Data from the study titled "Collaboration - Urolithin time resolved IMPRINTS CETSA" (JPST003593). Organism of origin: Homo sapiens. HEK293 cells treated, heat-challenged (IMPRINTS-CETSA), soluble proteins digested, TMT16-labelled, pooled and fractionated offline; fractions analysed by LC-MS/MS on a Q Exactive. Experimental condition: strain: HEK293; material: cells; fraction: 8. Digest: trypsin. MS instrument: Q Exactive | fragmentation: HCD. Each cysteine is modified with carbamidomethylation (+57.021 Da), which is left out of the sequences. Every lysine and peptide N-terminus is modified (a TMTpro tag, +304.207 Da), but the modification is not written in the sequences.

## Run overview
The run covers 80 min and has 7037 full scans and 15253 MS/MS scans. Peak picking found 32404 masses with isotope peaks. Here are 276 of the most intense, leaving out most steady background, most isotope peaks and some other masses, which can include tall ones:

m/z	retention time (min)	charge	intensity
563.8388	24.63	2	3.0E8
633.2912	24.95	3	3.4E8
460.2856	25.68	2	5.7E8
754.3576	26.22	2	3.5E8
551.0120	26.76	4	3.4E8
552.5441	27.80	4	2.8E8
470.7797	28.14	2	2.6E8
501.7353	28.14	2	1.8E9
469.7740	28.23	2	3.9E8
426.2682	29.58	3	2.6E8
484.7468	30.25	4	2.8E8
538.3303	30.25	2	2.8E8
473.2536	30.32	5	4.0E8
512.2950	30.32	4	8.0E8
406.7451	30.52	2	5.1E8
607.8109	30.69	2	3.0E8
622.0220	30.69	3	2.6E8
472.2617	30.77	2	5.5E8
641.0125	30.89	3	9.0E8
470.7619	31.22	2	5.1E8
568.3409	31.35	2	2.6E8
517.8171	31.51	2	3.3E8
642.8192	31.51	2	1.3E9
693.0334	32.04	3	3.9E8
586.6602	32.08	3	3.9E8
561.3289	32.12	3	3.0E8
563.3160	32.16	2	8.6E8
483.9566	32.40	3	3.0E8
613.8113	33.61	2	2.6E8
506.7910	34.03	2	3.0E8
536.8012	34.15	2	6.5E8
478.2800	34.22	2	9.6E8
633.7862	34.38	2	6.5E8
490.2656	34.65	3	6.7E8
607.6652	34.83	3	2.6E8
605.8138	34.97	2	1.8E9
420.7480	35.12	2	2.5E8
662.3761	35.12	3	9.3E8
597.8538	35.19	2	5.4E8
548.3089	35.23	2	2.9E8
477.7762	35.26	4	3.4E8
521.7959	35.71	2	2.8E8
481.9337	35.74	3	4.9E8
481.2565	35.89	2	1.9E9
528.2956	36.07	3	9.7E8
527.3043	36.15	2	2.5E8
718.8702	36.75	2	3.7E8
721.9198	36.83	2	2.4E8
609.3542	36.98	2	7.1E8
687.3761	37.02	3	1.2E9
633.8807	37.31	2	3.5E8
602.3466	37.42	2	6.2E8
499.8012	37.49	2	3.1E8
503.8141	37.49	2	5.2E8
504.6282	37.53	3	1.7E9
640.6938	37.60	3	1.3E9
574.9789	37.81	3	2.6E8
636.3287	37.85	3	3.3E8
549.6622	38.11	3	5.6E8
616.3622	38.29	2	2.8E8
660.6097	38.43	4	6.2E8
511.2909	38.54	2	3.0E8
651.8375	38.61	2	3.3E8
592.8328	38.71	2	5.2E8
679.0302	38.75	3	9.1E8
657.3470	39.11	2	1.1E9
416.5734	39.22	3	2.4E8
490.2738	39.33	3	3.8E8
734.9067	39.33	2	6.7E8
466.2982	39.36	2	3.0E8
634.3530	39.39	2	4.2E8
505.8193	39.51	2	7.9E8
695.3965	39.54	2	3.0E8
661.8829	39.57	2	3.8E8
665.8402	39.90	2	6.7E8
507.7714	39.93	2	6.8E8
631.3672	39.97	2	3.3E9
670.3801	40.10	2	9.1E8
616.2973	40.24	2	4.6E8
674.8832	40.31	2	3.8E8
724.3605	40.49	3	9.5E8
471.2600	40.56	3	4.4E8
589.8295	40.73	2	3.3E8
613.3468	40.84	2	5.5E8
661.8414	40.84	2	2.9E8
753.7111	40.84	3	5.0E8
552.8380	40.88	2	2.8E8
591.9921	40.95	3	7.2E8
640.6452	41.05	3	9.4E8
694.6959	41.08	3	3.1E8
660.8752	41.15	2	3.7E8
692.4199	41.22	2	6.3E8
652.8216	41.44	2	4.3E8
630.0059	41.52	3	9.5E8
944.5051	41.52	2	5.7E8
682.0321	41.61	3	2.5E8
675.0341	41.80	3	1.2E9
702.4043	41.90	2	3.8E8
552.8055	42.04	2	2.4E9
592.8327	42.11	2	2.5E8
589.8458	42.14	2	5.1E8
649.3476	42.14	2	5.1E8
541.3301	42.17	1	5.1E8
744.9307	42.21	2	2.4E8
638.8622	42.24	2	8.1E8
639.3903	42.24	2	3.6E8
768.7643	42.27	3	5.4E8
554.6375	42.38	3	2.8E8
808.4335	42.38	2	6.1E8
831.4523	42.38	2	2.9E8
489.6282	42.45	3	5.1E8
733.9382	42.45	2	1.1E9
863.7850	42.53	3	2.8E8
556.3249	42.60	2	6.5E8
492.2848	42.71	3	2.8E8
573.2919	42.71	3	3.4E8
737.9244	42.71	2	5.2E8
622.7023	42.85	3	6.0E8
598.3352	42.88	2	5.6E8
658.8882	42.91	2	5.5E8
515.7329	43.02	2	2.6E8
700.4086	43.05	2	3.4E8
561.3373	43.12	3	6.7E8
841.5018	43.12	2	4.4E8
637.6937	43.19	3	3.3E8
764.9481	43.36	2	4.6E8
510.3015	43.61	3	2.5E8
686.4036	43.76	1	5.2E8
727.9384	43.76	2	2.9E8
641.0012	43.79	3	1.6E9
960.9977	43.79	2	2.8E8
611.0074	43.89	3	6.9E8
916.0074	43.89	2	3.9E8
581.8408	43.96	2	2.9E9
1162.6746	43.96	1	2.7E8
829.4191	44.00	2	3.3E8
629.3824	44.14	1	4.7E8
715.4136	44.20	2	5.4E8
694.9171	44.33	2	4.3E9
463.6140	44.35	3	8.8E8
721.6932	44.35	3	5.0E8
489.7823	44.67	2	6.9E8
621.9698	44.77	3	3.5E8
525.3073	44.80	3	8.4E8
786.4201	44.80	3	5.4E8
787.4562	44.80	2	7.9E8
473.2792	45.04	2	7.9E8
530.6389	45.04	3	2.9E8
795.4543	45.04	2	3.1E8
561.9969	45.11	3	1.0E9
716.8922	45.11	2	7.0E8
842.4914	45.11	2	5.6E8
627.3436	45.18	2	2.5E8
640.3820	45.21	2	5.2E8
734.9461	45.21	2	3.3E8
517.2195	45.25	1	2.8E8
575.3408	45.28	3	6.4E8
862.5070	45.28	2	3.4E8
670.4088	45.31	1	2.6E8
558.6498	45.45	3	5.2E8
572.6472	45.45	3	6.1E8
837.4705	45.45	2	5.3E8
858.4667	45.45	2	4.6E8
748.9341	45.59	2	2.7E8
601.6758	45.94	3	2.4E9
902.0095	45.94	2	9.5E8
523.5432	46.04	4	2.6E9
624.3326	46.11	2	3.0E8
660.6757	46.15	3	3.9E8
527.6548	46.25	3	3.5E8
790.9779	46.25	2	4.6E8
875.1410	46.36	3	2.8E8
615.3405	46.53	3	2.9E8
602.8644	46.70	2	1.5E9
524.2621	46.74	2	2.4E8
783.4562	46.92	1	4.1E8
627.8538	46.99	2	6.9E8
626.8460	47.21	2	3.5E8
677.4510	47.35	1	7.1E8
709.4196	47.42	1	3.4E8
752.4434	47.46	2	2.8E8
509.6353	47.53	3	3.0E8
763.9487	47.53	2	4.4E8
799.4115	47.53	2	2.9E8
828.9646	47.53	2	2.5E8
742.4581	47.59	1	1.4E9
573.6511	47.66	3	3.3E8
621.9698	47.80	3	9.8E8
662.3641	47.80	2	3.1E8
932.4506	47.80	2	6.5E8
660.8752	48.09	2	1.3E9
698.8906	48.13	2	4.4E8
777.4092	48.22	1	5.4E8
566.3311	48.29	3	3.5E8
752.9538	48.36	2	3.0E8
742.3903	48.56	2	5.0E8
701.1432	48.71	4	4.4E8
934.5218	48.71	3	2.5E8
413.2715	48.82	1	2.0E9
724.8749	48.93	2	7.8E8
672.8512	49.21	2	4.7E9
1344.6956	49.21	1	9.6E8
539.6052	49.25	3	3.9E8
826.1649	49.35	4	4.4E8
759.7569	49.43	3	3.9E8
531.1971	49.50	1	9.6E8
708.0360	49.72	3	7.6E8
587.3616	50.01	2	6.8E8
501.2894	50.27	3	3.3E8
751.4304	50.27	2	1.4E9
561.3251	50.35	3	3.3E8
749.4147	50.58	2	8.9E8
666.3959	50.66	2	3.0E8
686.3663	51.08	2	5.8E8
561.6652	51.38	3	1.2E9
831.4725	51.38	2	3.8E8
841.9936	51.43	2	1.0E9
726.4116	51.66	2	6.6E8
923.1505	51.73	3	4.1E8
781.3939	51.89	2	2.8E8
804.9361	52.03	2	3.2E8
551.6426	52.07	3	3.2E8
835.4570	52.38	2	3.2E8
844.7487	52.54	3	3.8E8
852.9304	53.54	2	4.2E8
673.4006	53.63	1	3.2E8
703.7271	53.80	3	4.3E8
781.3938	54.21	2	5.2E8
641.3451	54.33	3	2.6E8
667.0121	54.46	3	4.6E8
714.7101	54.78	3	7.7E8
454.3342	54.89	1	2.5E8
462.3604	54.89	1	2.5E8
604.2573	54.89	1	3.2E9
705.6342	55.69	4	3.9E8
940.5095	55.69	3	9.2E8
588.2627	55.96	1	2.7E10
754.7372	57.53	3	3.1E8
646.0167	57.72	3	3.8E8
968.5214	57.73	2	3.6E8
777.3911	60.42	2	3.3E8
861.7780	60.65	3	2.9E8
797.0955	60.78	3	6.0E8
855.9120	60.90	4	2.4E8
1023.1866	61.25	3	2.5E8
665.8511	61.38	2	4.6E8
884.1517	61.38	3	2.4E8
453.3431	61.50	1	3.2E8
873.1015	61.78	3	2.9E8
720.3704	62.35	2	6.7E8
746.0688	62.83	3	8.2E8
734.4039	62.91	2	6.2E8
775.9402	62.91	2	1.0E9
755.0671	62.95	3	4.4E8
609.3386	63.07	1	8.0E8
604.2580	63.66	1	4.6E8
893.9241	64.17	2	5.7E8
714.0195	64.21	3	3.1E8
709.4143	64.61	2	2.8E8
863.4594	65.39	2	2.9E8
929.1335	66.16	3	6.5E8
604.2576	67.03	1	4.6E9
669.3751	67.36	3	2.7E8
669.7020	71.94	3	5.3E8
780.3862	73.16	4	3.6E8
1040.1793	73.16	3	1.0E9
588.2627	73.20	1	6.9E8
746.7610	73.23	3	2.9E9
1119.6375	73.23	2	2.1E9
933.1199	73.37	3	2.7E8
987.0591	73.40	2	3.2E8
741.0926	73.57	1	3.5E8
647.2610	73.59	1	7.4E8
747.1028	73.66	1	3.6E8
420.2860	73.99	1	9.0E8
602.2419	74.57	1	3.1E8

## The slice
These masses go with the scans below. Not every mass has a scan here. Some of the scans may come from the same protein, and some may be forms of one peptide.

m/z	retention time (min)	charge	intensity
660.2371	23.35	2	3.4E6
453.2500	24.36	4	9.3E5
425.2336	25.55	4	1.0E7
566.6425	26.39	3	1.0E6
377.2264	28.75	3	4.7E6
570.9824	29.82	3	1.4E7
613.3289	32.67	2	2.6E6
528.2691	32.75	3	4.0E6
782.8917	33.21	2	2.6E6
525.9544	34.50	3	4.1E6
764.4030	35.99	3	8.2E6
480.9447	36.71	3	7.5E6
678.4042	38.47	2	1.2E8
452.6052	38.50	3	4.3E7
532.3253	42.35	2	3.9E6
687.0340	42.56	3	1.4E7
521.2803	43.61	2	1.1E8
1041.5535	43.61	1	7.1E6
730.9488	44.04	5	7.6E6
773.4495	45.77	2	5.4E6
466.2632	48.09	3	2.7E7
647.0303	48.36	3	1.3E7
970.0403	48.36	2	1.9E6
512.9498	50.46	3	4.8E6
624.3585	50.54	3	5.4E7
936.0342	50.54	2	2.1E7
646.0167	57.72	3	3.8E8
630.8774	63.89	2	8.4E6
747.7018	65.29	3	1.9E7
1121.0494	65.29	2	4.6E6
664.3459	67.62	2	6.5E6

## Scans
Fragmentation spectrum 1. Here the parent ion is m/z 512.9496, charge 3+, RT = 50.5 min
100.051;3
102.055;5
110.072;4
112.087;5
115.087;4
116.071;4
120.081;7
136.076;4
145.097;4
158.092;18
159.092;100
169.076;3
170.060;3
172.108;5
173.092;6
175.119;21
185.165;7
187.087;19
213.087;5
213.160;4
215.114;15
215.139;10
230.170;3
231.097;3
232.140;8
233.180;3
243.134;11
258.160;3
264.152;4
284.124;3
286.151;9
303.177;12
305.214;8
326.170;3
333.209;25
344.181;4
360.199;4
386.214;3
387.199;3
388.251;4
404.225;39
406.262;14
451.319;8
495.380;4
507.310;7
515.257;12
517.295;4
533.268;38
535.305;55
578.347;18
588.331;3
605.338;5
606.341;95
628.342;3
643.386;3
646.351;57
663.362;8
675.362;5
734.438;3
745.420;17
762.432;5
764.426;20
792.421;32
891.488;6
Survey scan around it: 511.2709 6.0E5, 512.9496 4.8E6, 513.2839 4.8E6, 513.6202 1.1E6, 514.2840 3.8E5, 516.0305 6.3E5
Ion assignments: 175.119 -> y1; 232.140 -> y2; 303.177 -> y3; 404.225 -> y4; 533.268 -> y5; 646.351 -> y6; 745.420 -> y7; 406.262 -> b1; 535.305 -> b2; 606.341 -> b3; 792.421 -> b4; 891.488 -> b5; 158.092 -> y1-NH3; 215.114 -> y2-NH3; 286.151 -> y3-NH3; 386.214 -> y4-H2O; 387.199 -> y4-NH3; 515.257 -> y5-H2O; 628.342 -> y6-H2O; 517.295 -> b2-H2O; 588.331 -> b3-H2O; 507.310 -> a2; 578.347 -> a3; 764.426 -> a4; 145.097 -> internal-TA-CO; 173.092 -> internal-TA; 185.165 -> internal-VL-CO; 213.087 -> internal-ET-H2O; 213.160 -> internal-VL; 215.139 -> internal-LE-CO; 231.097 -> internal-ET; 243.134 -> internal-LE; 326.170 -> internal-LET-H2O; 344.181 -> internal-LET; 102.055 -> imm(E); 112.087 -> imm(R-NH3); 159.092 -> imm(W); 305.214 -> tag ion
Rank 1: TEAWVLETAGR
Confidence in the match: secure, 99%
Source protein: Secernin-2 (SCRN2, Q96FV2)

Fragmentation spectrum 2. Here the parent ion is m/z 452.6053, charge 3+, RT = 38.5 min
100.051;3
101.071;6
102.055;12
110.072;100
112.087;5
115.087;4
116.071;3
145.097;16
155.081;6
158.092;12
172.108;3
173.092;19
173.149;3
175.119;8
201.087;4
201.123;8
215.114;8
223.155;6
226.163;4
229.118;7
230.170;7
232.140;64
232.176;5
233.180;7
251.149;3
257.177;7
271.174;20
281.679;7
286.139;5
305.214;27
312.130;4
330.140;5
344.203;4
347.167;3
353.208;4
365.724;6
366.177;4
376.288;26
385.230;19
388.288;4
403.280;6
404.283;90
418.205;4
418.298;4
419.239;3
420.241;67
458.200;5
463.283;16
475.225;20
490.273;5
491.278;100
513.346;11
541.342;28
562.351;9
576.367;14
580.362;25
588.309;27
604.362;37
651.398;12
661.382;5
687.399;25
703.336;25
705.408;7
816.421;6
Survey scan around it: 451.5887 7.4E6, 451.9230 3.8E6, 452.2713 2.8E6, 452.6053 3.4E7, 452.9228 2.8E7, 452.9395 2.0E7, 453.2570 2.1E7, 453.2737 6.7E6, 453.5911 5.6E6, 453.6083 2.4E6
Ion assignments: 226.163 -> y1^2+; 580.362 -> y2; 651.398 -> y3; 420.241 -> b1; 491.278 -> b2; 604.362 -> b3; 705.408 -> b4; 562.351 -> y2-H2O; 281.679 -> y2-H2O^2+; 687.399 -> b4-H2O; 463.283 -> a2; 576.367 -> a3; 102.055 -> imm(E); 305.214 -> tag ion
Rank 1: DALTAEK
Confidence in the match: secure, 99%
Source protein: Calcyclin-binding protein (CACYBP, Q9HB71)
Probable co-eluting peptide: VHIDIGADGR, charge 3, m/z 452.92; its peaks: 175.119 -> y1; 232.140 -> y2; 347.167 -> y3; 418.205 -> y4; 475.225 -> y5; 541.342 -> b2; 588.309 -> y6; 703.336 -> y7; 816.421 -> y8

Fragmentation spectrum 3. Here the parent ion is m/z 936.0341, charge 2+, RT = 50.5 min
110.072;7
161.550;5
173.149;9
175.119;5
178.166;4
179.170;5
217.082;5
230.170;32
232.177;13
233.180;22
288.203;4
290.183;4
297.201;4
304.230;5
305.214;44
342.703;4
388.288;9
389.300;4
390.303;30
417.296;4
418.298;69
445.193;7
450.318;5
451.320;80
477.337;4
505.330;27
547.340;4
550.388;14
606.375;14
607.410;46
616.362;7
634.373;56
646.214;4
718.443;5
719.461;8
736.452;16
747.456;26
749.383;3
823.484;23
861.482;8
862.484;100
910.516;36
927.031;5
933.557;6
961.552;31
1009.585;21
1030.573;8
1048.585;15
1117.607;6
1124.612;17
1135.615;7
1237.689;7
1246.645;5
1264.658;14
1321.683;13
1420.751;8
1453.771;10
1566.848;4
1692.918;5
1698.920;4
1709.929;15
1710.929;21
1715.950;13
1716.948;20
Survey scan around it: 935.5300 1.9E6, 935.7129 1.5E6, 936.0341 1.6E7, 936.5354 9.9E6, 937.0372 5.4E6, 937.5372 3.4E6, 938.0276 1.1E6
Ion assignments: 451.320 -> y1; 550.388 -> y2; 607.410 -> y3; 736.452 -> y4; 823.484 -> y5; 910.516 -> y6; 1009.585 -> y7; 1124.612 -> y8; 1237.689 -> y9; 1453.771 -> y11; 418.298 -> b1; 505.330 -> b2; 634.373 -> b3; 747.456 -> b4; 862.484 -> b5; 961.552 -> b6; 1048.585 -> b7; 1135.615 -> b8; 1264.658 -> b9; 1321.683 -> b10; 1420.751 -> b11; 718.443 -> y4-H2O; 616.362 -> b3-H2O; 1030.573 -> b7-H2O; 1117.607 -> b8-H2O; 1246.645 -> b9-H2O; 390.303 -> a1; 477.337 -> a2; 606.375 -> a3; 719.461 -> a4; 933.557 -> a6; 927.031 -> p-H2O^2+; 217.082 -> internal-SE; 445.193 -> internal-SEID; 305.214 -> tag ion
Rank 1: LSEIDVSSEGVK
Confidence in the match: secure, 99%
Source protein: EF-hand domain-containing protein D2 (EFHD2, Q96C19)

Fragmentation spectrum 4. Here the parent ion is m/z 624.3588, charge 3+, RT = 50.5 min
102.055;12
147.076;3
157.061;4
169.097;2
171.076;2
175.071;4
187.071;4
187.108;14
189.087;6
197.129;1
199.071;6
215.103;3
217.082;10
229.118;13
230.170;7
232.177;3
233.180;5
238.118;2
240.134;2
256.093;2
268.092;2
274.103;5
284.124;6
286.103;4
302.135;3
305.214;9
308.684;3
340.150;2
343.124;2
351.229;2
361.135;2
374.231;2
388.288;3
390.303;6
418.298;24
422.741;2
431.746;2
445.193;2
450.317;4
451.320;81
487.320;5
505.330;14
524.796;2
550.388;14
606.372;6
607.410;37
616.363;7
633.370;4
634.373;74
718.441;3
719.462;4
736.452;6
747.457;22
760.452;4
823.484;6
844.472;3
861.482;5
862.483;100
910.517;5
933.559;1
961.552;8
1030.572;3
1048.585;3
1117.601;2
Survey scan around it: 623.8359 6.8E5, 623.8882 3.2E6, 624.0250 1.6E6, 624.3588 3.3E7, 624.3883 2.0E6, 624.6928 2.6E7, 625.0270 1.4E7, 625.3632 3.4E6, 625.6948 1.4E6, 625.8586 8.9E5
Same neutral mass as scan 3, at another charge and at about the same time. Recurring here: that scan's b6, b7, y1, y2, y3, y4, y5 and y6.
Ion assignments: 451.320 -> y1; 550.388 -> y2; 607.410 -> y3; 736.452 -> y4; 823.484 -> y5; 910.517 -> y6; 418.298 -> b1; 505.330 -> b2; 634.373 -> b3; 747.457 -> b4; 862.483 -> b5; 961.552 -> b6; 1048.585 -> b7; 718.441 -> y4-H2O; 487.320 -> b2-H2O; 616.363 -> b3-H2O; 844.472 -> b5-H2O; 1030.572 -> b7-H2O; 1117.601 -> b8-H2O; 390.303 -> a1; 606.372 -> a3; 719.462 -> a4; 933.559 -> a6; 147.076 -> internal-SS-CO; 157.061 -> internal-SS-H2O; 169.097 -> internal-VS-H2O; 175.071 -> internal-SS; 187.071 -> internal-EG; 187.108 -> internal-VS; 189.087 -> internal-SE-CO; 199.071 -> internal-SE-H2O; 215.103 -> internal-DV; 217.082 -> internal-SE; 229.118 -> internal-ID; 256.093 -> internal-SEG-H2O; 274.103 -> internal-SEG; 284.124 -> internal-DVS-H2O; 302.135 -> internal-DVS; 361.135 -> internal-SSEG; 445.193 -> internal-SEID; 102.055 -> imm(E); 305.214 -> tag ion
Rank 1: LSEIDVSSEGVK
Confidence in the match: secure, 99%
Source protein: EF-hand domain-containing protein D2 (EFHD2, Q96C19)

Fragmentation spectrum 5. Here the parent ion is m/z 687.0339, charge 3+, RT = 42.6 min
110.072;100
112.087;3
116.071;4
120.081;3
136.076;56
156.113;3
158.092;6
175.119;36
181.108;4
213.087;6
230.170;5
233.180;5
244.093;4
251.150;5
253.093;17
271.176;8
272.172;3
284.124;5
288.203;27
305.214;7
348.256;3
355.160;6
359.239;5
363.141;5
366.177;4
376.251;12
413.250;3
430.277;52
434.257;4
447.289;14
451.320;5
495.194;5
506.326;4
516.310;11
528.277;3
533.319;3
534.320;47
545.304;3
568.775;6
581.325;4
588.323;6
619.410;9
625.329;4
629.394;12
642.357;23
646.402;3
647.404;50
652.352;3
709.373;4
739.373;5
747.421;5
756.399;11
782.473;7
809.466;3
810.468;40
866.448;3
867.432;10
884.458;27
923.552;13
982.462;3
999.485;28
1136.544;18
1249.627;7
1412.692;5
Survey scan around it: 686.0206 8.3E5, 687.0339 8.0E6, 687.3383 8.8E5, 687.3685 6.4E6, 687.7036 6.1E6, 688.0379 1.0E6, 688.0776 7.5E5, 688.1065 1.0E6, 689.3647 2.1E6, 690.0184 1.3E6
Ion assignments: 175.119 -> y1; 288.203 -> y2; 359.239 -> y3; 430.277 -> y4; 545.304 -> y5; 642.357 -> y6; 756.399 -> y7; 884.458 -> y8; 999.485 -> y9; 1136.544 -> y10; 568.775 -> y10^2+; 1249.627 -> y11; 1412.692 -> y12; 376.251 -> b1; 447.289 -> b2; 534.320 -> b3; 647.404 -> b4; 810.468 -> b5; 923.552 -> b6; 588.323 -> b8^2+; 652.352 -> b9^2+; 709.373 -> b10^2+; 158.092 -> y1-NH3; 271.176 -> y2-NH3; 413.250 -> y4-NH3; 528.277 -> y5-NH3; 739.373 -> y7-NH3; 866.448 -> y8-H2O; 867.432 -> y8-NH3; 982.462 -> y9-NH3; 516.310 -> b3-H2O; 629.394 -> b4-H2O; 348.256 -> a1; 506.326 -> a3; 619.410 -> a4; 782.473 -> a5; 213.087 -> internal-PD; 244.093 -> internal-DQ; 251.150 -> internal-LH; 253.093 -> internal-HD; 284.124 -> internal-PDA; 355.160 -> internal-PDAA; 366.177 -> internal-LHD; 495.194 -> internal-HDQN; 110.072 -> imm(H); 112.087 -> imm(R-NH3); 136.076 -> imm(Y); 305.214 -> tag ion
Rank 1: AASIYLHDQNPDAALR
Confidence in the match: secure, 99%
Source protein: Coatomer subunit epsilon (COPE, O14579)

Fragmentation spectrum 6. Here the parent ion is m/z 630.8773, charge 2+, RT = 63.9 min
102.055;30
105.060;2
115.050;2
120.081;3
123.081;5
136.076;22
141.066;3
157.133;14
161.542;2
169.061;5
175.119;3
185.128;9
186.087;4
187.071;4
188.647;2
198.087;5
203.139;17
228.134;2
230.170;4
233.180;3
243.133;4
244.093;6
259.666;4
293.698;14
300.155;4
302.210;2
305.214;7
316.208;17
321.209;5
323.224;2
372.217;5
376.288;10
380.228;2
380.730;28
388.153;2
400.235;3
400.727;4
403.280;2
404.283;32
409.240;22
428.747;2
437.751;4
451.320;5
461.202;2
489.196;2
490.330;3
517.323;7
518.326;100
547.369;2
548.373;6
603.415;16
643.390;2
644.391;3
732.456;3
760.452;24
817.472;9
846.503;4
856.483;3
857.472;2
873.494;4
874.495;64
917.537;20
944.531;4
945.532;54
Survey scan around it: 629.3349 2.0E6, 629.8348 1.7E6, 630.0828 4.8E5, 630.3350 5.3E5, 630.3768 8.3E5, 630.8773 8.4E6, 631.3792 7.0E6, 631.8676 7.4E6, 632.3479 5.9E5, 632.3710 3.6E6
Ion assignments: 203.139 -> y2; 857.472 -> y9; 404.283 -> b1; 518.326 -> b2; 760.452 -> b4; 817.472 -> b5; 874.495 -> b6; 945.532 -> b7; 185.128 -> y2-H2O; 856.483 -> b6-H2O; 376.288 -> a1; 490.330 -> a2; 603.415 -> a3; 732.456 -> a4; 846.503 -> a6; 917.537 -> a7; 115.050 -> internal-GG; 169.061 -> internal-EG-H2O; 186.087 -> internal-GGA; 187.071 -> internal-EG; 228.134 -> internal-NI; 243.133 -> internal-IE; 244.093 -> internal-EGG; 300.155 -> internal-IEG; 102.055 -> imm(E); 305.214 -> tag ion
Rank 1: VNIEGGAIAL
Confidence in the match: secure, 99%
Source protein: Acetyl-CoA acetyltransferase, cytosolic (ACAT2, Q9BWD1)

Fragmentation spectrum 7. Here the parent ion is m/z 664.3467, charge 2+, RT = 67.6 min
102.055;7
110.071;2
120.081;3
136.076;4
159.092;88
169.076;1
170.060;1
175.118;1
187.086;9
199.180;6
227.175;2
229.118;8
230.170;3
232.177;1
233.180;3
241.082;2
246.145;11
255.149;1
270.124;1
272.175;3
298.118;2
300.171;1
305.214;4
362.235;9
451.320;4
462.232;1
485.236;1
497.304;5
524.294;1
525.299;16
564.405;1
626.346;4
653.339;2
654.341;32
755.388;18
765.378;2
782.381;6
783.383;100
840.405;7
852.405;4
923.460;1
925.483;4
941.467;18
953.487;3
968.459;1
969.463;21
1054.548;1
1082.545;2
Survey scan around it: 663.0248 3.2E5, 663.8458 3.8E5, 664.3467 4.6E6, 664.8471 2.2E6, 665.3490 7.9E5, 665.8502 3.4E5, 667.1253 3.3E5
Ion assignments: 246.145 -> y2; 362.235 -> b1; 525.299 -> b2; 654.341 -> b3; 783.383 -> b4; 969.463 -> b5; 1082.545 -> b6; 229.118 -> y2-NH3; 765.378 -> b4-H2O; 497.304 -> a2; 626.346 -> a3; 755.388 -> a4; 941.467 -> a5; 1054.548 -> a6; 199.180 -> internal-LL-CO; 227.175 -> internal-LL; 272.175 -> internal-WL-CO; 300.171 -> internal-WL; 102.055 -> imm(E); 136.076 -> imm(Y); 159.092 -> imm(W); 305.214 -> tag ion
Rank 1: GYEEWLLN
Confidence in the match: secure, 99%
Source protein: Alpha-actinin-4 (ACTN4, O43707) (or a close relative)

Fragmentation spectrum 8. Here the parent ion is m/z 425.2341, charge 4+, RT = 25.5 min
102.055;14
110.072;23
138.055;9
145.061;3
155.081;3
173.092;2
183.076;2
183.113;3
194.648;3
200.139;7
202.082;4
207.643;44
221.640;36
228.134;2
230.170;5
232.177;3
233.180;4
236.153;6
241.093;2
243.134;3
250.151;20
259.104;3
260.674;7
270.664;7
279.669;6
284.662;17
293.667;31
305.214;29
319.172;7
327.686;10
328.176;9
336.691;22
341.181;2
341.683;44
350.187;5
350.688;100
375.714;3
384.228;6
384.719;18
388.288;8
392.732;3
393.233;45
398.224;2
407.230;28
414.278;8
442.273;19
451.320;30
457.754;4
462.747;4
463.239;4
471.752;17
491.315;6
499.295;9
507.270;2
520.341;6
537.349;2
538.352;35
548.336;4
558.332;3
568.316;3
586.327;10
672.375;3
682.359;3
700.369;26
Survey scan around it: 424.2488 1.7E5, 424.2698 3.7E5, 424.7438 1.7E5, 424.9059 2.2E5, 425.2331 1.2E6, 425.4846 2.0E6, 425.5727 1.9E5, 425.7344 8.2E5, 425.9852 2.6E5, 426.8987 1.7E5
Ion assignments: 451.320 -> y1; 538.352 -> y2; 442.273 -> b1; 221.640 -> b1^2+; 499.295 -> b2; 250.151 -> b2^2+; 586.327 -> b3; 293.667 -> b3^2+; 700.369 -> b4; 350.688 -> b4^2+; 407.230 -> b5^2+; 471.752 -> b6^2+; 507.270 -> b7^2+; 520.341 -> y2-H2O; 260.674 -> y2-H2O^2+; 568.316 -> b3-H2O; 284.662 -> b3-H2O^2+; 682.359 -> b4-H2O; 341.683 -> b4-H2O^2+; 398.224 -> b5-H2O^2+; 462.747 -> b6-H2O^2+; 463.239 -> b6-NH3^2+; 414.278 -> a1; 558.332 -> a3; 672.375 -> a4; 145.061 -> internal-GS; 200.139 -> internal-NI-CO; 202.082 -> internal-SN; 228.134 -> internal-NI; 241.093 -> internal-GSN-H2O; 243.134 -> internal-IE; 259.104 -> internal-GSN; 102.055 -> imm(E); 110.072 -> imm(H); 305.214 -> tag ion
Rank 1: HGSNIEAM[Oxidation]SK
Confidence in the match: secure, 99%
Source protein: Acetyl-CoA acetyltransferase, cytosolic (ACAT2, Q9BWD1)

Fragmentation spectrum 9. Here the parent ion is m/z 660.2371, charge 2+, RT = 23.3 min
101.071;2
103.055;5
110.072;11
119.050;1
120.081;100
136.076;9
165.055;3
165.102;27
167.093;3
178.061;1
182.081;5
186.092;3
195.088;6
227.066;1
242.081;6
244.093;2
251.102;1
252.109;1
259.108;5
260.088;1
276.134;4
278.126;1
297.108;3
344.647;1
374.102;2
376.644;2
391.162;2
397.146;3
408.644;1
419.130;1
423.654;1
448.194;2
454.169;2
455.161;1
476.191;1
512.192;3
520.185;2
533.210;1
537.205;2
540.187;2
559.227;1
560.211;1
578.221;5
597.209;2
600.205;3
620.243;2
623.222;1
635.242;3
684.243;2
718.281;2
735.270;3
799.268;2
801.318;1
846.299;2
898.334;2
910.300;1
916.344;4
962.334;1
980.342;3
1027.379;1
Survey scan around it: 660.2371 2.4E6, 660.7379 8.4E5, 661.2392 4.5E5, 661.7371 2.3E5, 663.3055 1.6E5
Ion assignments: nothing assigned
Rank 1: not identified

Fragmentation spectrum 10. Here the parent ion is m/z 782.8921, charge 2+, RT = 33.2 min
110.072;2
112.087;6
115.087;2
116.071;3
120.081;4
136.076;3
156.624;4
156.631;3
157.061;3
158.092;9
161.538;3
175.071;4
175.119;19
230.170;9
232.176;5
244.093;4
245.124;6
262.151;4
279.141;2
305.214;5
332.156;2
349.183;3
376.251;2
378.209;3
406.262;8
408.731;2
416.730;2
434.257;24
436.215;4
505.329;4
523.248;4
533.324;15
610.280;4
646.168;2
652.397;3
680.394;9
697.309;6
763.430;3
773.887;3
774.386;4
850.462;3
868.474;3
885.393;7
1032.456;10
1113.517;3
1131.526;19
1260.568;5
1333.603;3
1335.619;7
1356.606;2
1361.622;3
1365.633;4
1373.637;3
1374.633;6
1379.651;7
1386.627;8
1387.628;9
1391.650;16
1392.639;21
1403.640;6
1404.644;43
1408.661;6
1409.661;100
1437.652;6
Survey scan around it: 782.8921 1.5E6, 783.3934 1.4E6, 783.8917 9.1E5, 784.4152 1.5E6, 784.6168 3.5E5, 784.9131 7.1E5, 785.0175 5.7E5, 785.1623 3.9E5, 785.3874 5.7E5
Ion assignments: 175.119 -> y1; 262.151 -> y2; 349.183 -> y3; 436.215 -> y4; 523.248 -> y5; 610.280 -> y6; 697.309 -> y7; 885.393 -> y9; 1032.456 -> y10; 1131.526 -> y11; 434.257 -> b1; 533.324 -> b2; 680.394 -> b3; 868.474 -> b5; 158.092 -> y1-NH3; 245.124 -> y2-NH3; 332.156 -> y3-NH3; 1113.517 -> y11-H2O; 763.430 -> b4-H2O; 850.462 -> b5-H2O; 406.262 -> a1; 505.329 -> a2; 652.397 -> a3; 773.887 -> p-H2O^2+; 774.386 -> p-NH3^2+; 112.087 -> imm(R-NH3); 120.081 -> imm(F); 305.214 -> tag ion
Rank 1: EVFTSSSSSSSR
Confidence in the match: secure, 99%
Source protein: Keratin, type I cytoskeletal 16 (KRT16, P08779) (or a close relative), a common contaminant

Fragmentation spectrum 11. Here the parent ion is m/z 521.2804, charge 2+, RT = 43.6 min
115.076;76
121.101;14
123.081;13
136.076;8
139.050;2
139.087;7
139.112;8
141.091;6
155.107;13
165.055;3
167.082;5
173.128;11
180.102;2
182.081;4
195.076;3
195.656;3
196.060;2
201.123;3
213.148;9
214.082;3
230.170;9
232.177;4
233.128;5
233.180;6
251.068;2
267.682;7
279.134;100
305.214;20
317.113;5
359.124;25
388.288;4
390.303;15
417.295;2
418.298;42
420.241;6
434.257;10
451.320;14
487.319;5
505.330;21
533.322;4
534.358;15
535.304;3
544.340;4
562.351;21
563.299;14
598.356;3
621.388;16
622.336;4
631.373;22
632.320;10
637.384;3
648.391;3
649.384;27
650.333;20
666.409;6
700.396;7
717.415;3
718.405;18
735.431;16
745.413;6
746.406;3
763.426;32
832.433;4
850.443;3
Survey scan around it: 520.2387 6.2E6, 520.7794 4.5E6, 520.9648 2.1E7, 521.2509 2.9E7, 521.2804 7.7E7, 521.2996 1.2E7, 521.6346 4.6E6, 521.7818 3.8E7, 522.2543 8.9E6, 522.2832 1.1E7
Ion assignments: 182.081 -> y1; 279.134 -> y2; 418.298 -> b1; 505.330 -> b2; 562.351 -> b3; 649.384 -> b4; 763.426 -> b5; 487.319 -> b2-H2O; 544.340 -> b3-H2O; 631.373 -> b4-H2O; 745.413 -> b5-H2O; 746.406 -> b5-NH3; 390.303 -> a1; 534.358 -> a3; 621.388 -> a4; 735.431 -> a5; 136.076 -> imm(Y); 305.214 -> tag ion
Rank 1: LSGSNPY
Confidence in the match: secure, 99%
Source protein: Alpha-actinin-4 (ACTN4, O43707)

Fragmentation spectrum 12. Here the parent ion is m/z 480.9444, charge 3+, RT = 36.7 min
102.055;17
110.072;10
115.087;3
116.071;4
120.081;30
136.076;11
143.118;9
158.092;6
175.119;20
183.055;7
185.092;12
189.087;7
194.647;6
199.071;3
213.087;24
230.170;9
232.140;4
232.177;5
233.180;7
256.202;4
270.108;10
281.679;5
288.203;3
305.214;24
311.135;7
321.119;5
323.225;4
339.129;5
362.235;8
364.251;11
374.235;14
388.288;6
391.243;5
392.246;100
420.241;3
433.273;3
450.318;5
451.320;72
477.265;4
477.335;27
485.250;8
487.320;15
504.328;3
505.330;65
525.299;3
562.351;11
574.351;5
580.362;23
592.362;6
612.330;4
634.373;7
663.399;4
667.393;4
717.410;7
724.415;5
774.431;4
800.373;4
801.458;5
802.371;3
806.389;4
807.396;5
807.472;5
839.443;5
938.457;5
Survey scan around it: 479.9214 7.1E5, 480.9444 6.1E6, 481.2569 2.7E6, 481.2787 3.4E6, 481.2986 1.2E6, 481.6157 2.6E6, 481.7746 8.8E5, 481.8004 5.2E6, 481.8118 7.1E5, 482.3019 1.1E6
Ion assignments: 451.320 -> y1; 580.362 -> y2; 667.393 -> y3; 724.415 -> y4; 839.443 -> y5; 392.246 -> b1; 505.330 -> b2; 717.410 -> b4; 774.431 -> b5; 562.351 -> y2-H2O; 281.679 -> y2-H2O^2+; 487.320 -> b2-H2O; 364.251 -> a1; 477.335 -> a2; 185.092 -> internal-PD-CO; 213.087 -> internal-PD; 270.108 -> internal-PDG; 102.055 -> imm(E); 305.214 -> tag ion
Rank 1: SIPDGSEK
Confidence in the match: secure, 99%
Source protein: Hexokinase-1 (HK1, P19367)

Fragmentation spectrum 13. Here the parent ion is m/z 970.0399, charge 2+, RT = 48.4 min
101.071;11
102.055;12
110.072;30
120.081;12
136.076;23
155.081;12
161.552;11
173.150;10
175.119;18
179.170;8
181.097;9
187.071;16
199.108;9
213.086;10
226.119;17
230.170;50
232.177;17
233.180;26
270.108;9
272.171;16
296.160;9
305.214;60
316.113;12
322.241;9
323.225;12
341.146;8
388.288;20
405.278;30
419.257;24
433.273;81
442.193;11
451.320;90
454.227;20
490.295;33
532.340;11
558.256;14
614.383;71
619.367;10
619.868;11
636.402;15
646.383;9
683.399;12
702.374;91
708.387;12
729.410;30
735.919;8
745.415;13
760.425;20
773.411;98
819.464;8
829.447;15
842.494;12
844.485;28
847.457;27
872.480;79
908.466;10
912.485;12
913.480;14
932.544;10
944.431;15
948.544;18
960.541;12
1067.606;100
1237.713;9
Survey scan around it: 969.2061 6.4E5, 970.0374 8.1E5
Ion assignments: 451.320 -> y1; 614.383 -> y2; 729.410 -> y3; 842.494 -> y4; 1067.606 -> y7; 1237.713 -> y9; 433.273 -> b1; 490.295 -> b2; 702.374 -> b4; 773.411 -> b5; 872.480 -> b6; 405.278 -> a1; 745.415 -> a5; 844.485 -> a6; 155.081 -> internal-GP; 187.071 -> internal-DA; 213.086 -> internal-PD; 226.119 -> internal-PGA; 270.108 -> internal-GPD; 341.146 -> internal-GPDA; 454.227 -> internal-PGALD; 101.071 -> imm(Q); 136.076 -> imm(Y); 305.214 -> tag ion
Rank 1: QGPDAVPGALDYK
Confidence in the match: secure, 99%
Source protein: Alpha-actinin-4 (ACTN4, O43707)

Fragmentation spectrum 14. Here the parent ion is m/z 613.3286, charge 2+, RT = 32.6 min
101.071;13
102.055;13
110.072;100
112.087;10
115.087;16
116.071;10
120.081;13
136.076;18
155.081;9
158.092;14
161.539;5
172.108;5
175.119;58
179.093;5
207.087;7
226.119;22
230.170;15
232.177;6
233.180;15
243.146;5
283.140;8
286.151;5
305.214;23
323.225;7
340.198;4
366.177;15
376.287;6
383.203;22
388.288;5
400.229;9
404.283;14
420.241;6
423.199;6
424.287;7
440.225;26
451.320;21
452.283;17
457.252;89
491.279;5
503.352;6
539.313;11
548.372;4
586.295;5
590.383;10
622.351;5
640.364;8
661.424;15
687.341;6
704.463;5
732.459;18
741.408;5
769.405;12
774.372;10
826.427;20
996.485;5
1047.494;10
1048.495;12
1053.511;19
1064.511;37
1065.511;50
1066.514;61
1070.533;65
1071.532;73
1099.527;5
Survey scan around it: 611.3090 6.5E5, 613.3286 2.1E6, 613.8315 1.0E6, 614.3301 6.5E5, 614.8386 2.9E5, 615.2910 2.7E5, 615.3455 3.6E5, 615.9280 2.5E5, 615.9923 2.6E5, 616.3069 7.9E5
Ion assignments: 175.119 -> y1; 400.229 -> y3; 457.252 -> y4; 586.295 -> y5; 687.341 -> y6; 774.372 -> y7; 452.283 -> b1; 539.313 -> b2; 640.364 -> b3; 769.405 -> b4; 826.427 -> b5; 158.092 -> y1-NH3; 286.151 -> y2-NH3; 383.203 -> y3-NH3; 440.225 -> y4-NH3; 622.351 -> b3-H2O; 424.287 -> a1; 741.408 -> a4; 283.140 -> internal-GPQ; 101.071 -> imm(Q); 102.055 -> imm(E); 112.087 -> imm(R-NH3); 120.081 -> imm(F); 305.214 -> tag ion
Rank 1: FSTEGPQR
Confidence in the match: secure, 99%
Source protein: Quinone oxidoreductase PIG3 (TP53I3, Q53FA7)

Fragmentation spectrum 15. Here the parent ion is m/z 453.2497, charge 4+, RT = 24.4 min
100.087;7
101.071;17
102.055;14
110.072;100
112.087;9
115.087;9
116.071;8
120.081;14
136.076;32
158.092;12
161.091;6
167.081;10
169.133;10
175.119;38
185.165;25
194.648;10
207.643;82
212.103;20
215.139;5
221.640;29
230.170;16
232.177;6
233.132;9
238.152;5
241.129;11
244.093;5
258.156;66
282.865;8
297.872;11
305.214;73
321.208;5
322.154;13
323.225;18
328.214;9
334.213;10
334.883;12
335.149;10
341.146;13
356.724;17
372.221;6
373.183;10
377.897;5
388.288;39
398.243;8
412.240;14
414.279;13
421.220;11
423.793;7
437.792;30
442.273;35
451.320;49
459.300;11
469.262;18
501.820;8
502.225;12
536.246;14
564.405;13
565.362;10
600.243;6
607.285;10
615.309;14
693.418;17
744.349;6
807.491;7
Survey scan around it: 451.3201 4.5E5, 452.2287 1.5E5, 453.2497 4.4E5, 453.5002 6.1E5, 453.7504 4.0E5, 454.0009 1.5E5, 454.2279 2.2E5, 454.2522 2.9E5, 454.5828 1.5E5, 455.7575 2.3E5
Ion assignments: 175.119 -> y1; 322.154 -> y2; 442.273 -> b1; 221.640 -> b1^2+; 437.792 -> b2^2+; 501.820 -> b3^2+; 334.883 -> b3^3+; 377.897 -> b4^3+; 158.092 -> y1-NH3; 258.156 -> y2-CH4SO; 373.183 -> y3-CH4SO; 502.225 -> y4-CH4SO; 615.309 -> y5-CH4SO; 744.349 -> y6-CH4SO; 414.279 -> a1; 101.071 -> imm(Q); 102.055 -> imm(E); 110.072 -> imm(H); 112.087 -> imm(R-NH3); 305.214 -> tag ion
Rank 1: HKQELEDM[Oxidation]R
Confidence in the match: probable, 95%
Source protein: Coiled-coil domain-containing protein 91 (CCDC91, Q7Z6B0)

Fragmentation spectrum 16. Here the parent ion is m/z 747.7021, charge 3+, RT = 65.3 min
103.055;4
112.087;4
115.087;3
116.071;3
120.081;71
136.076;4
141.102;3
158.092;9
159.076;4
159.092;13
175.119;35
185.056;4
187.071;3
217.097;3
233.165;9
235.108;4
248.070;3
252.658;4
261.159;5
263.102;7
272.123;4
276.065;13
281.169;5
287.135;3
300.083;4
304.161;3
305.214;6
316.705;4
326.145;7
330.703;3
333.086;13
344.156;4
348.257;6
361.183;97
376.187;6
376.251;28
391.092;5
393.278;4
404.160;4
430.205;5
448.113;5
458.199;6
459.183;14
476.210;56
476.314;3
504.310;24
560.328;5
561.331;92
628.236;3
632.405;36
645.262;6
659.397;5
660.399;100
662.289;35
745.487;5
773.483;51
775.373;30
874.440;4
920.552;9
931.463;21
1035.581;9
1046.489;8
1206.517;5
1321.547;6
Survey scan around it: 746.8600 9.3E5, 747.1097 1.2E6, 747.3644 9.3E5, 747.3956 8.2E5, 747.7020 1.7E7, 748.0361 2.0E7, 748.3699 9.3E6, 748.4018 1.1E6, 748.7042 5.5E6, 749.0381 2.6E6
Ion assignments: 175.119 -> y1; 304.161 -> y2; 361.183 -> y3; 476.210 -> y4; 662.289 -> y5; 775.373 -> y6; 874.440 -> y7; 931.463 -> y8; 1046.489 -> y9; 1206.517 -> y10; 1321.547 -> y11; 376.251 -> b1; 504.310 -> b2; 561.331 -> b3; 660.399 -> b4; 773.483 -> b5; 920.552 -> b6; 1035.581 -> b7; 158.092 -> y1-NH3; 287.135 -> y2-NH3; 344.156 -> y3-NH3; 458.199 -> y4-H2O; 459.183 -> y4-NH3; 645.262 -> y5-NH3; 348.257 -> a1; 476.314 -> a2; 632.405 -> a4; 745.487 -> a5; 159.076 -> internal-GE-CO; 187.071 -> internal-GE; 233.165 -> internal-LF-CO; 235.108 -> internal-FD-CO; 248.070 -> internal-DC-CO; 261.159 -> internal-LF; 263.102 -> internal-FD; 272.123 -> internal-DGV; 276.065 -> internal-DC; 333.086 -> internal-CDG; 376.187 -> internal-LFD; 391.092 -> internal-DCD; 448.113 -> internal-DCDG; 112.087 -> imm(R-NH3); 120.081 -> imm(F); 159.092 -> imm(W); 305.214 -> tag ion
Rank 1: AQGVLFDCDGVLWN[Deamidated]GER
Confidence in the match: secure, 99%
Source protein: Chronophin (PDXP, Q96GD0)

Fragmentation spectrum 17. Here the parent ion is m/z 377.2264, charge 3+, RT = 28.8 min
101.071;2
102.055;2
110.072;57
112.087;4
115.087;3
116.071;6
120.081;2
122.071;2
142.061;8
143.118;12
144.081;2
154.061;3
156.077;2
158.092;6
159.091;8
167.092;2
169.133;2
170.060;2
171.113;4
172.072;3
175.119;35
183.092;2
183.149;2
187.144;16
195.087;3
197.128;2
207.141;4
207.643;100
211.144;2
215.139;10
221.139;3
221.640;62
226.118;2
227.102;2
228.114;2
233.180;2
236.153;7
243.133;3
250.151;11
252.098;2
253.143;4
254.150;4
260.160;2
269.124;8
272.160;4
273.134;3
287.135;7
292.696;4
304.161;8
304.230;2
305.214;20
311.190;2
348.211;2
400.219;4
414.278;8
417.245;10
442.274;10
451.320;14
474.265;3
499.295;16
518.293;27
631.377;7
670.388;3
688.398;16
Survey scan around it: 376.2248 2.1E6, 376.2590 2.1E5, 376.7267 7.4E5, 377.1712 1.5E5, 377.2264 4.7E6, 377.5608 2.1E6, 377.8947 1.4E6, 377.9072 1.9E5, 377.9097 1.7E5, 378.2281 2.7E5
Ion assignments: 175.119 -> y1; 304.161 -> y2; 417.245 -> y3; 518.293 -> y4; 631.377 -> y5; 688.398 -> y6; 442.274 -> b1; 221.640 -> b1^2+; 499.295 -> b2; 250.151 -> b2^2+; 158.092 -> y1-NH3; 287.135 -> y2-NH3; 400.219 -> y3-NH3; 670.388 -> y6-H2O; 348.211 -> b4-H2O^2+; 414.278 -> a1; 143.118 -> internal-GL-CO; 171.113 -> internal-GL; 187.144 -> internal-LT-CO; 197.128 -> internal-LT-H2O; 215.139 -> internal-LT; 243.133 -> internal-LE; 254.150 -> internal-GLT-H2O; 272.160 -> internal-GLT; 102.055 -> imm(E); 110.072 -> imm(H); 112.087 -> imm(R-NH3); 305.214 -> tag ion
Rank 1: HGLTLER
Confidence in the match: secure, 99%
Source protein: Enhancer of mRNA-decapping protein 3 (EDC3, Q96F86)

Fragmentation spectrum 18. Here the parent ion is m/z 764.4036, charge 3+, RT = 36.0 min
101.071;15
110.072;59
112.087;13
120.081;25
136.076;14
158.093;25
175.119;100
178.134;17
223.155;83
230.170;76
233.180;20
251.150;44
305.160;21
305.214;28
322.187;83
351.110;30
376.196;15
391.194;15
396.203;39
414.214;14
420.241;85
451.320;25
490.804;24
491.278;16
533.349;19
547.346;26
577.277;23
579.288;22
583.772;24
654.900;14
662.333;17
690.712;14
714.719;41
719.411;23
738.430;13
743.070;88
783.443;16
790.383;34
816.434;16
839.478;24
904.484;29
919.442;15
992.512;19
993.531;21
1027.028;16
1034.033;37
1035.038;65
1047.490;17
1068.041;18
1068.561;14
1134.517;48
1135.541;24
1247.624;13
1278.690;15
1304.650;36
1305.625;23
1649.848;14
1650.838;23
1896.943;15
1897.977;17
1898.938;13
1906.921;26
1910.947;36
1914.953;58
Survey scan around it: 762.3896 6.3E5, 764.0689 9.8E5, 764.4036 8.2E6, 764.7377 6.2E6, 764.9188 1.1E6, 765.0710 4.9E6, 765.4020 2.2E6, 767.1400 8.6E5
Ion assignments: 175.119 -> y1; 322.187 -> y2; 579.288 -> y4; 420.241 -> b1; 491.278 -> b2; 490.804 -> b4^2+; 547.346 -> b5^2+; 719.411 -> b8^2+; 783.443 -> b9^2+; 158.093 -> y1-NH3; 305.160 -> y2-NH3; 790.383 -> y6-CH4SO; 1047.490 -> y8-CH4SO; 1134.517 -> y9-CH4SO; 743.070 -> p-CH4SO^3+; 101.071 -> imm(Q); 112.087 -> imm(R-NH3); 120.081 -> imm(F); 305.214 -> tag ion
Rank 1: DAKGISQEQM[Oxidation]QEFR
Confidence in the match: secure, 99%
Source protein: Alpha-actinin-4 (ACTN4, O43707)

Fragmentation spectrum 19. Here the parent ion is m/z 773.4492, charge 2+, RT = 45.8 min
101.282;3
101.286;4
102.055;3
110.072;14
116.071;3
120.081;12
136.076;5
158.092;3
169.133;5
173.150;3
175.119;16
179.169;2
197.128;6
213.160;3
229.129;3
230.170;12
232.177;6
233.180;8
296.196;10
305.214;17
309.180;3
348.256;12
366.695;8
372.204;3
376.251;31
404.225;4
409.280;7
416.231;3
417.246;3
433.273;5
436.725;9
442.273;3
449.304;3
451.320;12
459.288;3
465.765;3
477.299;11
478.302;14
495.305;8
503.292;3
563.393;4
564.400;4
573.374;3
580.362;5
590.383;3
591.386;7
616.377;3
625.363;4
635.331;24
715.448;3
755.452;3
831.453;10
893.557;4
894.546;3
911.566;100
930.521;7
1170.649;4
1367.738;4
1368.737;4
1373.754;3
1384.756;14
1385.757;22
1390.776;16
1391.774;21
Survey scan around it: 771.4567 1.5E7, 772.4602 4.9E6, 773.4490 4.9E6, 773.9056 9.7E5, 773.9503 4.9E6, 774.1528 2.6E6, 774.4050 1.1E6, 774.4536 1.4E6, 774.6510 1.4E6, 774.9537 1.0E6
Ion assignments: 175.119 -> y1; 404.225 -> y4; 503.292 -> y5; 616.377 -> y6; 715.448 -> y7; 911.566 -> y9; 1170.649 -> y12; 376.251 -> b1; 433.273 -> b2; 635.331 -> b4; 831.453 -> b6; 930.521 -> b7; 158.092 -> y1-NH3; 229.129 -> y2-NH3; 893.557 -> y9-H2O; 894.546 -> y9-NH3; 348.256 -> a1; 169.133 -> internal-PV-CO; 197.128 -> internal-PV; 213.160 -> internal-VI; 296.196 -> internal-PVV; 409.280 -> internal-PVVI; 305.214 -> tag ion
Rank 1: AGSDPVVIVSAAR
Confidence in the match: secure, 99%
Source protein: Acetyl-CoA acetyltransferase, cytosolic (ACAT2, Q9BWD1)

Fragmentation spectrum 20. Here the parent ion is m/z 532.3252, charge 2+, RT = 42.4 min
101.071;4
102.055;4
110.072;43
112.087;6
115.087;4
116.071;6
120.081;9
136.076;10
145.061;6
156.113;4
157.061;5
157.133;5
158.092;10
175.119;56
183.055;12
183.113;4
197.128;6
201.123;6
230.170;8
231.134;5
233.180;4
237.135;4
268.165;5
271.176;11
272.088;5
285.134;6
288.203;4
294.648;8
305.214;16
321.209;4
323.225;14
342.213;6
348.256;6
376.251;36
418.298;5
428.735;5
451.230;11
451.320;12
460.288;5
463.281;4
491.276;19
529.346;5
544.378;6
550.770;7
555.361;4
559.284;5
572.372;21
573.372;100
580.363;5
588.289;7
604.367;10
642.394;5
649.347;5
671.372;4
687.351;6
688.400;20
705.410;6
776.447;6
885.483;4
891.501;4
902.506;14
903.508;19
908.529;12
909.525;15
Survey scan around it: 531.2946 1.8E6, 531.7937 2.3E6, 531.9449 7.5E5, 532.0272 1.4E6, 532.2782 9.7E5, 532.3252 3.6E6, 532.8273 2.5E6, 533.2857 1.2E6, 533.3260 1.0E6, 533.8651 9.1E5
Ion assignments: 175.119 -> y1; 288.203 -> y2; 573.372 -> y5; 688.400 -> y6; 376.251 -> b1; 491.276 -> b2; 705.410 -> b4; 776.447 -> b5; 158.092 -> y1-NH3; 271.176 -> y2-NH3; 342.213 -> y3-NH3; 555.361 -> y5-H2O; 671.372 -> y6-NH3; 348.256 -> a1; 463.281 -> a2; 112.087 -> imm(R-NH3); 305.214 -> tag ion
Rank 1: ADTLALR
Confidence in the match: probable, 90%
Source protein: 5-phosphohydroxy-L-lysine phospho-lyase (PHYKPL, Q8IUZ5)

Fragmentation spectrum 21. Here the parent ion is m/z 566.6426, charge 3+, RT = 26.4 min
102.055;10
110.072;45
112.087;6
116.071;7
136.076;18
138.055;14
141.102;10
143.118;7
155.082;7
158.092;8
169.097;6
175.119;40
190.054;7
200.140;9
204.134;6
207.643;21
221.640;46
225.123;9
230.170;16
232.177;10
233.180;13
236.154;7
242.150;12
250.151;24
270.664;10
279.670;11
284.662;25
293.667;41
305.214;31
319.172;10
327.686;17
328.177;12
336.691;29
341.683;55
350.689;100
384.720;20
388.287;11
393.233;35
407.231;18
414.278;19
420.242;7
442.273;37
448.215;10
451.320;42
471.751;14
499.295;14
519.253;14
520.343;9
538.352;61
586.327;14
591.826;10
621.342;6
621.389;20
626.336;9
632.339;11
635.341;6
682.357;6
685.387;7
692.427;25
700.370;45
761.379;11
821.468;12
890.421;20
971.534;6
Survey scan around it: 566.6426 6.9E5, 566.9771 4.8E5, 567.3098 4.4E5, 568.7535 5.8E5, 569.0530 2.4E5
The same neutral mass as scan 8, in a different charge state. Shared peaks include that scan's b3, b3^2+, b4, b4^2+, b5^2+, b6^2+, y1 and y2.
Ion assignments: 451.320 -> y1; 538.352 -> y2; 685.387 -> y3; 442.273 -> b1; 221.640 -> b1^2+; 499.295 -> b2; 250.151 -> b2^2+; 586.327 -> b3; 293.667 -> b3^2+; 700.370 -> b4; 350.689 -> b4^2+; 407.231 -> b5^2+; 471.751 -> b6^2+; 520.343 -> y2-H2O; 621.389 -> y3-CH4SO; 692.427 -> y4-CH4SO; 821.468 -> y5-CH4SO; 284.662 -> b3-H2O^2+; 682.357 -> b4-H2O; 341.683 -> b4-H2O^2+; 414.278 -> a1; 102.055 -> imm(E); 110.072 -> imm(H); 305.214 -> tag ion
Rank 1: HGSNIEAM[Oxidation]SK
Confidence in the match: secure, 99%
Source protein: Acetyl-CoA acetyltransferase, cytosolic (ACAT2, Q9BWD1)

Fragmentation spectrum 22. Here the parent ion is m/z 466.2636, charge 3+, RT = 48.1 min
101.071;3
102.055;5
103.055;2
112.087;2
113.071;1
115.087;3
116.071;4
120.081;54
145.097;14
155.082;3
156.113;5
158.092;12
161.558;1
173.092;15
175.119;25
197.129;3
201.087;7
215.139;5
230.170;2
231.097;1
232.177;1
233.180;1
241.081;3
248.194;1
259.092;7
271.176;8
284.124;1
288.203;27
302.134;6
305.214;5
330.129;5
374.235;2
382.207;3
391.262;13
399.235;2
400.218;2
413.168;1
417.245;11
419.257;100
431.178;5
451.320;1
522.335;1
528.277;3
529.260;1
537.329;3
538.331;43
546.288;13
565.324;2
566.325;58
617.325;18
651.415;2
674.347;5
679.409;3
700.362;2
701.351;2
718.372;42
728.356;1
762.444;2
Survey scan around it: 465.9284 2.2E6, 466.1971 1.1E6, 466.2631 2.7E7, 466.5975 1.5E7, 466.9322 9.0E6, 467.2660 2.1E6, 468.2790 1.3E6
Ion assignments: 175.119 -> y1; 288.203 -> y2; 417.245 -> y3; 546.288 -> y4; 617.325 -> y5; 718.372 -> y6; 419.257 -> b1; 566.325 -> b2; 679.409 -> b3; 158.092 -> y1-NH3; 271.176 -> y2-NH3; 399.235 -> y3-H2O; 400.218 -> y3-NH3; 528.277 -> y4-H2O; 529.260 -> y4-NH3; 700.362 -> y6-H2O; 701.351 -> y6-NH3; 762.444 -> b4-H2O; 391.262 -> a1; 538.331 -> a2; 651.415 -> a3; 145.097 -> internal-TA-CO; 155.082 -> internal-TA-H2O; 173.092 -> internal-TA; 197.129 -> internal-IT-H2O; 201.087 -> internal-AE; 215.139 -> internal-IT; 231.097 -> internal-EE-CO; 241.081 -> internal-EE-H2O; 259.092 -> internal-EE; 284.124 -> internal-TAE-H2O; 302.134 -> internal-TAE; 330.129 -> internal-AEE; 431.178 -> internal-TAEE; 102.055 -> imm(E); 112.087 -> imm(R-NH3); 120.081 -> imm(F); 305.214 -> tag ion
Rank 1: NFITAEELR
Confidence in the match: secure, 99%
Source protein: Alpha-actinin-4 (ACTN4, O43707)

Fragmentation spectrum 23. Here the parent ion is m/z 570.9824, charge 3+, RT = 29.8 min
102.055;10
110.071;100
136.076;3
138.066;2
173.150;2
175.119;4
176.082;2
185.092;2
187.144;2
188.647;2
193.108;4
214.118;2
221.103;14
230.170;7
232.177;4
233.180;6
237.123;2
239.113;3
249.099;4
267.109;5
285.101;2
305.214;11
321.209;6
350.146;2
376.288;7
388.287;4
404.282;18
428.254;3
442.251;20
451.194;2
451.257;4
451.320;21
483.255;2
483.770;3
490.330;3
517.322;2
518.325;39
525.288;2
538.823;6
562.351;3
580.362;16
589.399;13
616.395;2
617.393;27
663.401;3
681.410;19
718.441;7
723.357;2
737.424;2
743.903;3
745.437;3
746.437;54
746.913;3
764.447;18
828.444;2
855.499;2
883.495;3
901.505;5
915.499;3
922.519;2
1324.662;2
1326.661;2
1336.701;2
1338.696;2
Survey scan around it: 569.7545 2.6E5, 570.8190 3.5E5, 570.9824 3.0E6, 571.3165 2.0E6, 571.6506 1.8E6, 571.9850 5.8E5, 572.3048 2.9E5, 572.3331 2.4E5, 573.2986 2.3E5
Ion assignments: 451.320 -> y1; 580.362 -> y2; 681.410 -> y3; 828.444 -> y4; 483.255 -> y5^2+; 404.282 -> b1; 518.325 -> b2; 617.393 -> b3; 746.437 -> b4; 883.495 -> b5; 442.251 -> b5^2+; 562.351 -> y2-H2O; 663.401 -> y3-H2O; 764.447 -> y4-CH4SO; 901.505 -> y5-CH4SO; 451.257 -> y5-CH4SO^2+; 376.288 -> a1; 490.330 -> a2; 589.399 -> a3; 718.441 -> a4; 855.499 -> a5; 214.118 -> internal-NV; 239.113 -> internal-EH-CO; 249.099 -> internal-EH-H2O; 267.109 -> internal-EH; 285.101 -> internal-HM[Oxidation]; 102.055 -> imm(E); 110.071 -> imm(H); 305.214 -> tag ion
Rank 1: VNVEHM[Oxidation]TEK
Confidence in the match: secure, 99%
Source protein: ATP-dependent 6-phosphofructokinase, liver type (PFKL, P17858)

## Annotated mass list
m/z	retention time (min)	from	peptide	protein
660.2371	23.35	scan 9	not assigned	-
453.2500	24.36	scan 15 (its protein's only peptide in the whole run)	HKQELEDM[Oxidation]R	CCDC91 (rests on one peptide)
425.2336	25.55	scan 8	HGSNIEAM[Oxidation]SK	ACAT2
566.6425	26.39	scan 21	HGSNIEAM[Oxidation]SK	ACAT2
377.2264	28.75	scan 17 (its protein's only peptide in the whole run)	HGLTLER	EDC3 (rests on one peptide)
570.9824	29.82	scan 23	VNVEHM[Oxidation]TEK	PFKL
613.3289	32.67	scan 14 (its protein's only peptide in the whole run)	FSTEGPQR	TP53I3 (rests on one peptide)
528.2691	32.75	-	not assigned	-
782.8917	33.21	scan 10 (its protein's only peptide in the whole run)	EVFTSSSSSSSR	KRT16 (or a close relative), a contaminant (rests on one peptide)
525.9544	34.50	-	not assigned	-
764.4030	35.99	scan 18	DAKGISQEQM[Oxidation]QEFR	ACTN4
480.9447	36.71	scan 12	SIPDGSEK	HK1
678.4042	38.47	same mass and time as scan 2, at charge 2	DALTAEK	CACYBP
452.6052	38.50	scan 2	DALTAEK	CACYBP
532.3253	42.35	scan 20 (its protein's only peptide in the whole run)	ADTLALR	PHYKPL (rests on one peptide)
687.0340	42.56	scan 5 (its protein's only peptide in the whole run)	AASIYLHDQNPDAALR	COPE (rests on one peptide)
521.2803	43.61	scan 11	LSGSNPY	ACTN4
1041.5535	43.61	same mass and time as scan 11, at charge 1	LSGSNPY	ACTN4
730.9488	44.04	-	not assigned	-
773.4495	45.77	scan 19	AGSDPVVIVSAAR	ACAT2
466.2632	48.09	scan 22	NFITAEELR	ACTN4
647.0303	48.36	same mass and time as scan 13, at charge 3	QGPDAVPGALDYK	ACTN4
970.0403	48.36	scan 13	QGPDAVPGALDYK	ACTN4
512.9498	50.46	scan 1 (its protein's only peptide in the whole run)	TEAWVLETAGR	SCRN2 (rests on one peptide)
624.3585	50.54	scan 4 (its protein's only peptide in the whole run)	LSEIDVSSEGVK	EFHD2 (rests on one peptide)
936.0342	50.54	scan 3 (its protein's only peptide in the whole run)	LSEIDVSSEGVK	EFHD2 (rests on one peptide)
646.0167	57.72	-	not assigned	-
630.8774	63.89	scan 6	VNIEGGAIAL	ACAT2
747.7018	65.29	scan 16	AQGVLFDCDGVLWN[Deamidated]GER	PDXP
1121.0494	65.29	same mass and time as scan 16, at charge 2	AQGVLFDCDGVLWN[Deamidated]GER	PDXP
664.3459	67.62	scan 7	GYEEWLLN	ACTN4 (or a close relative)

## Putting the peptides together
- Scans 6, 8, 19 and 21: 3 peptides of Acetyl-CoA acetyltransferase, cytosolic (ACAT2, Q9BWD1). These scans cover residues 3-15, 224-233 and 342-351 of its 397 residues.
- Scans 7, 11, 13, 18 and 22: 5 peptides of Alpha-actinin-4 (ACTN4, O43707). These scans cover residues 396-403, 605-611, 758-771, 860-868 and 887-899 of its 911 residues. 1 of the peptides could also come from a close relative.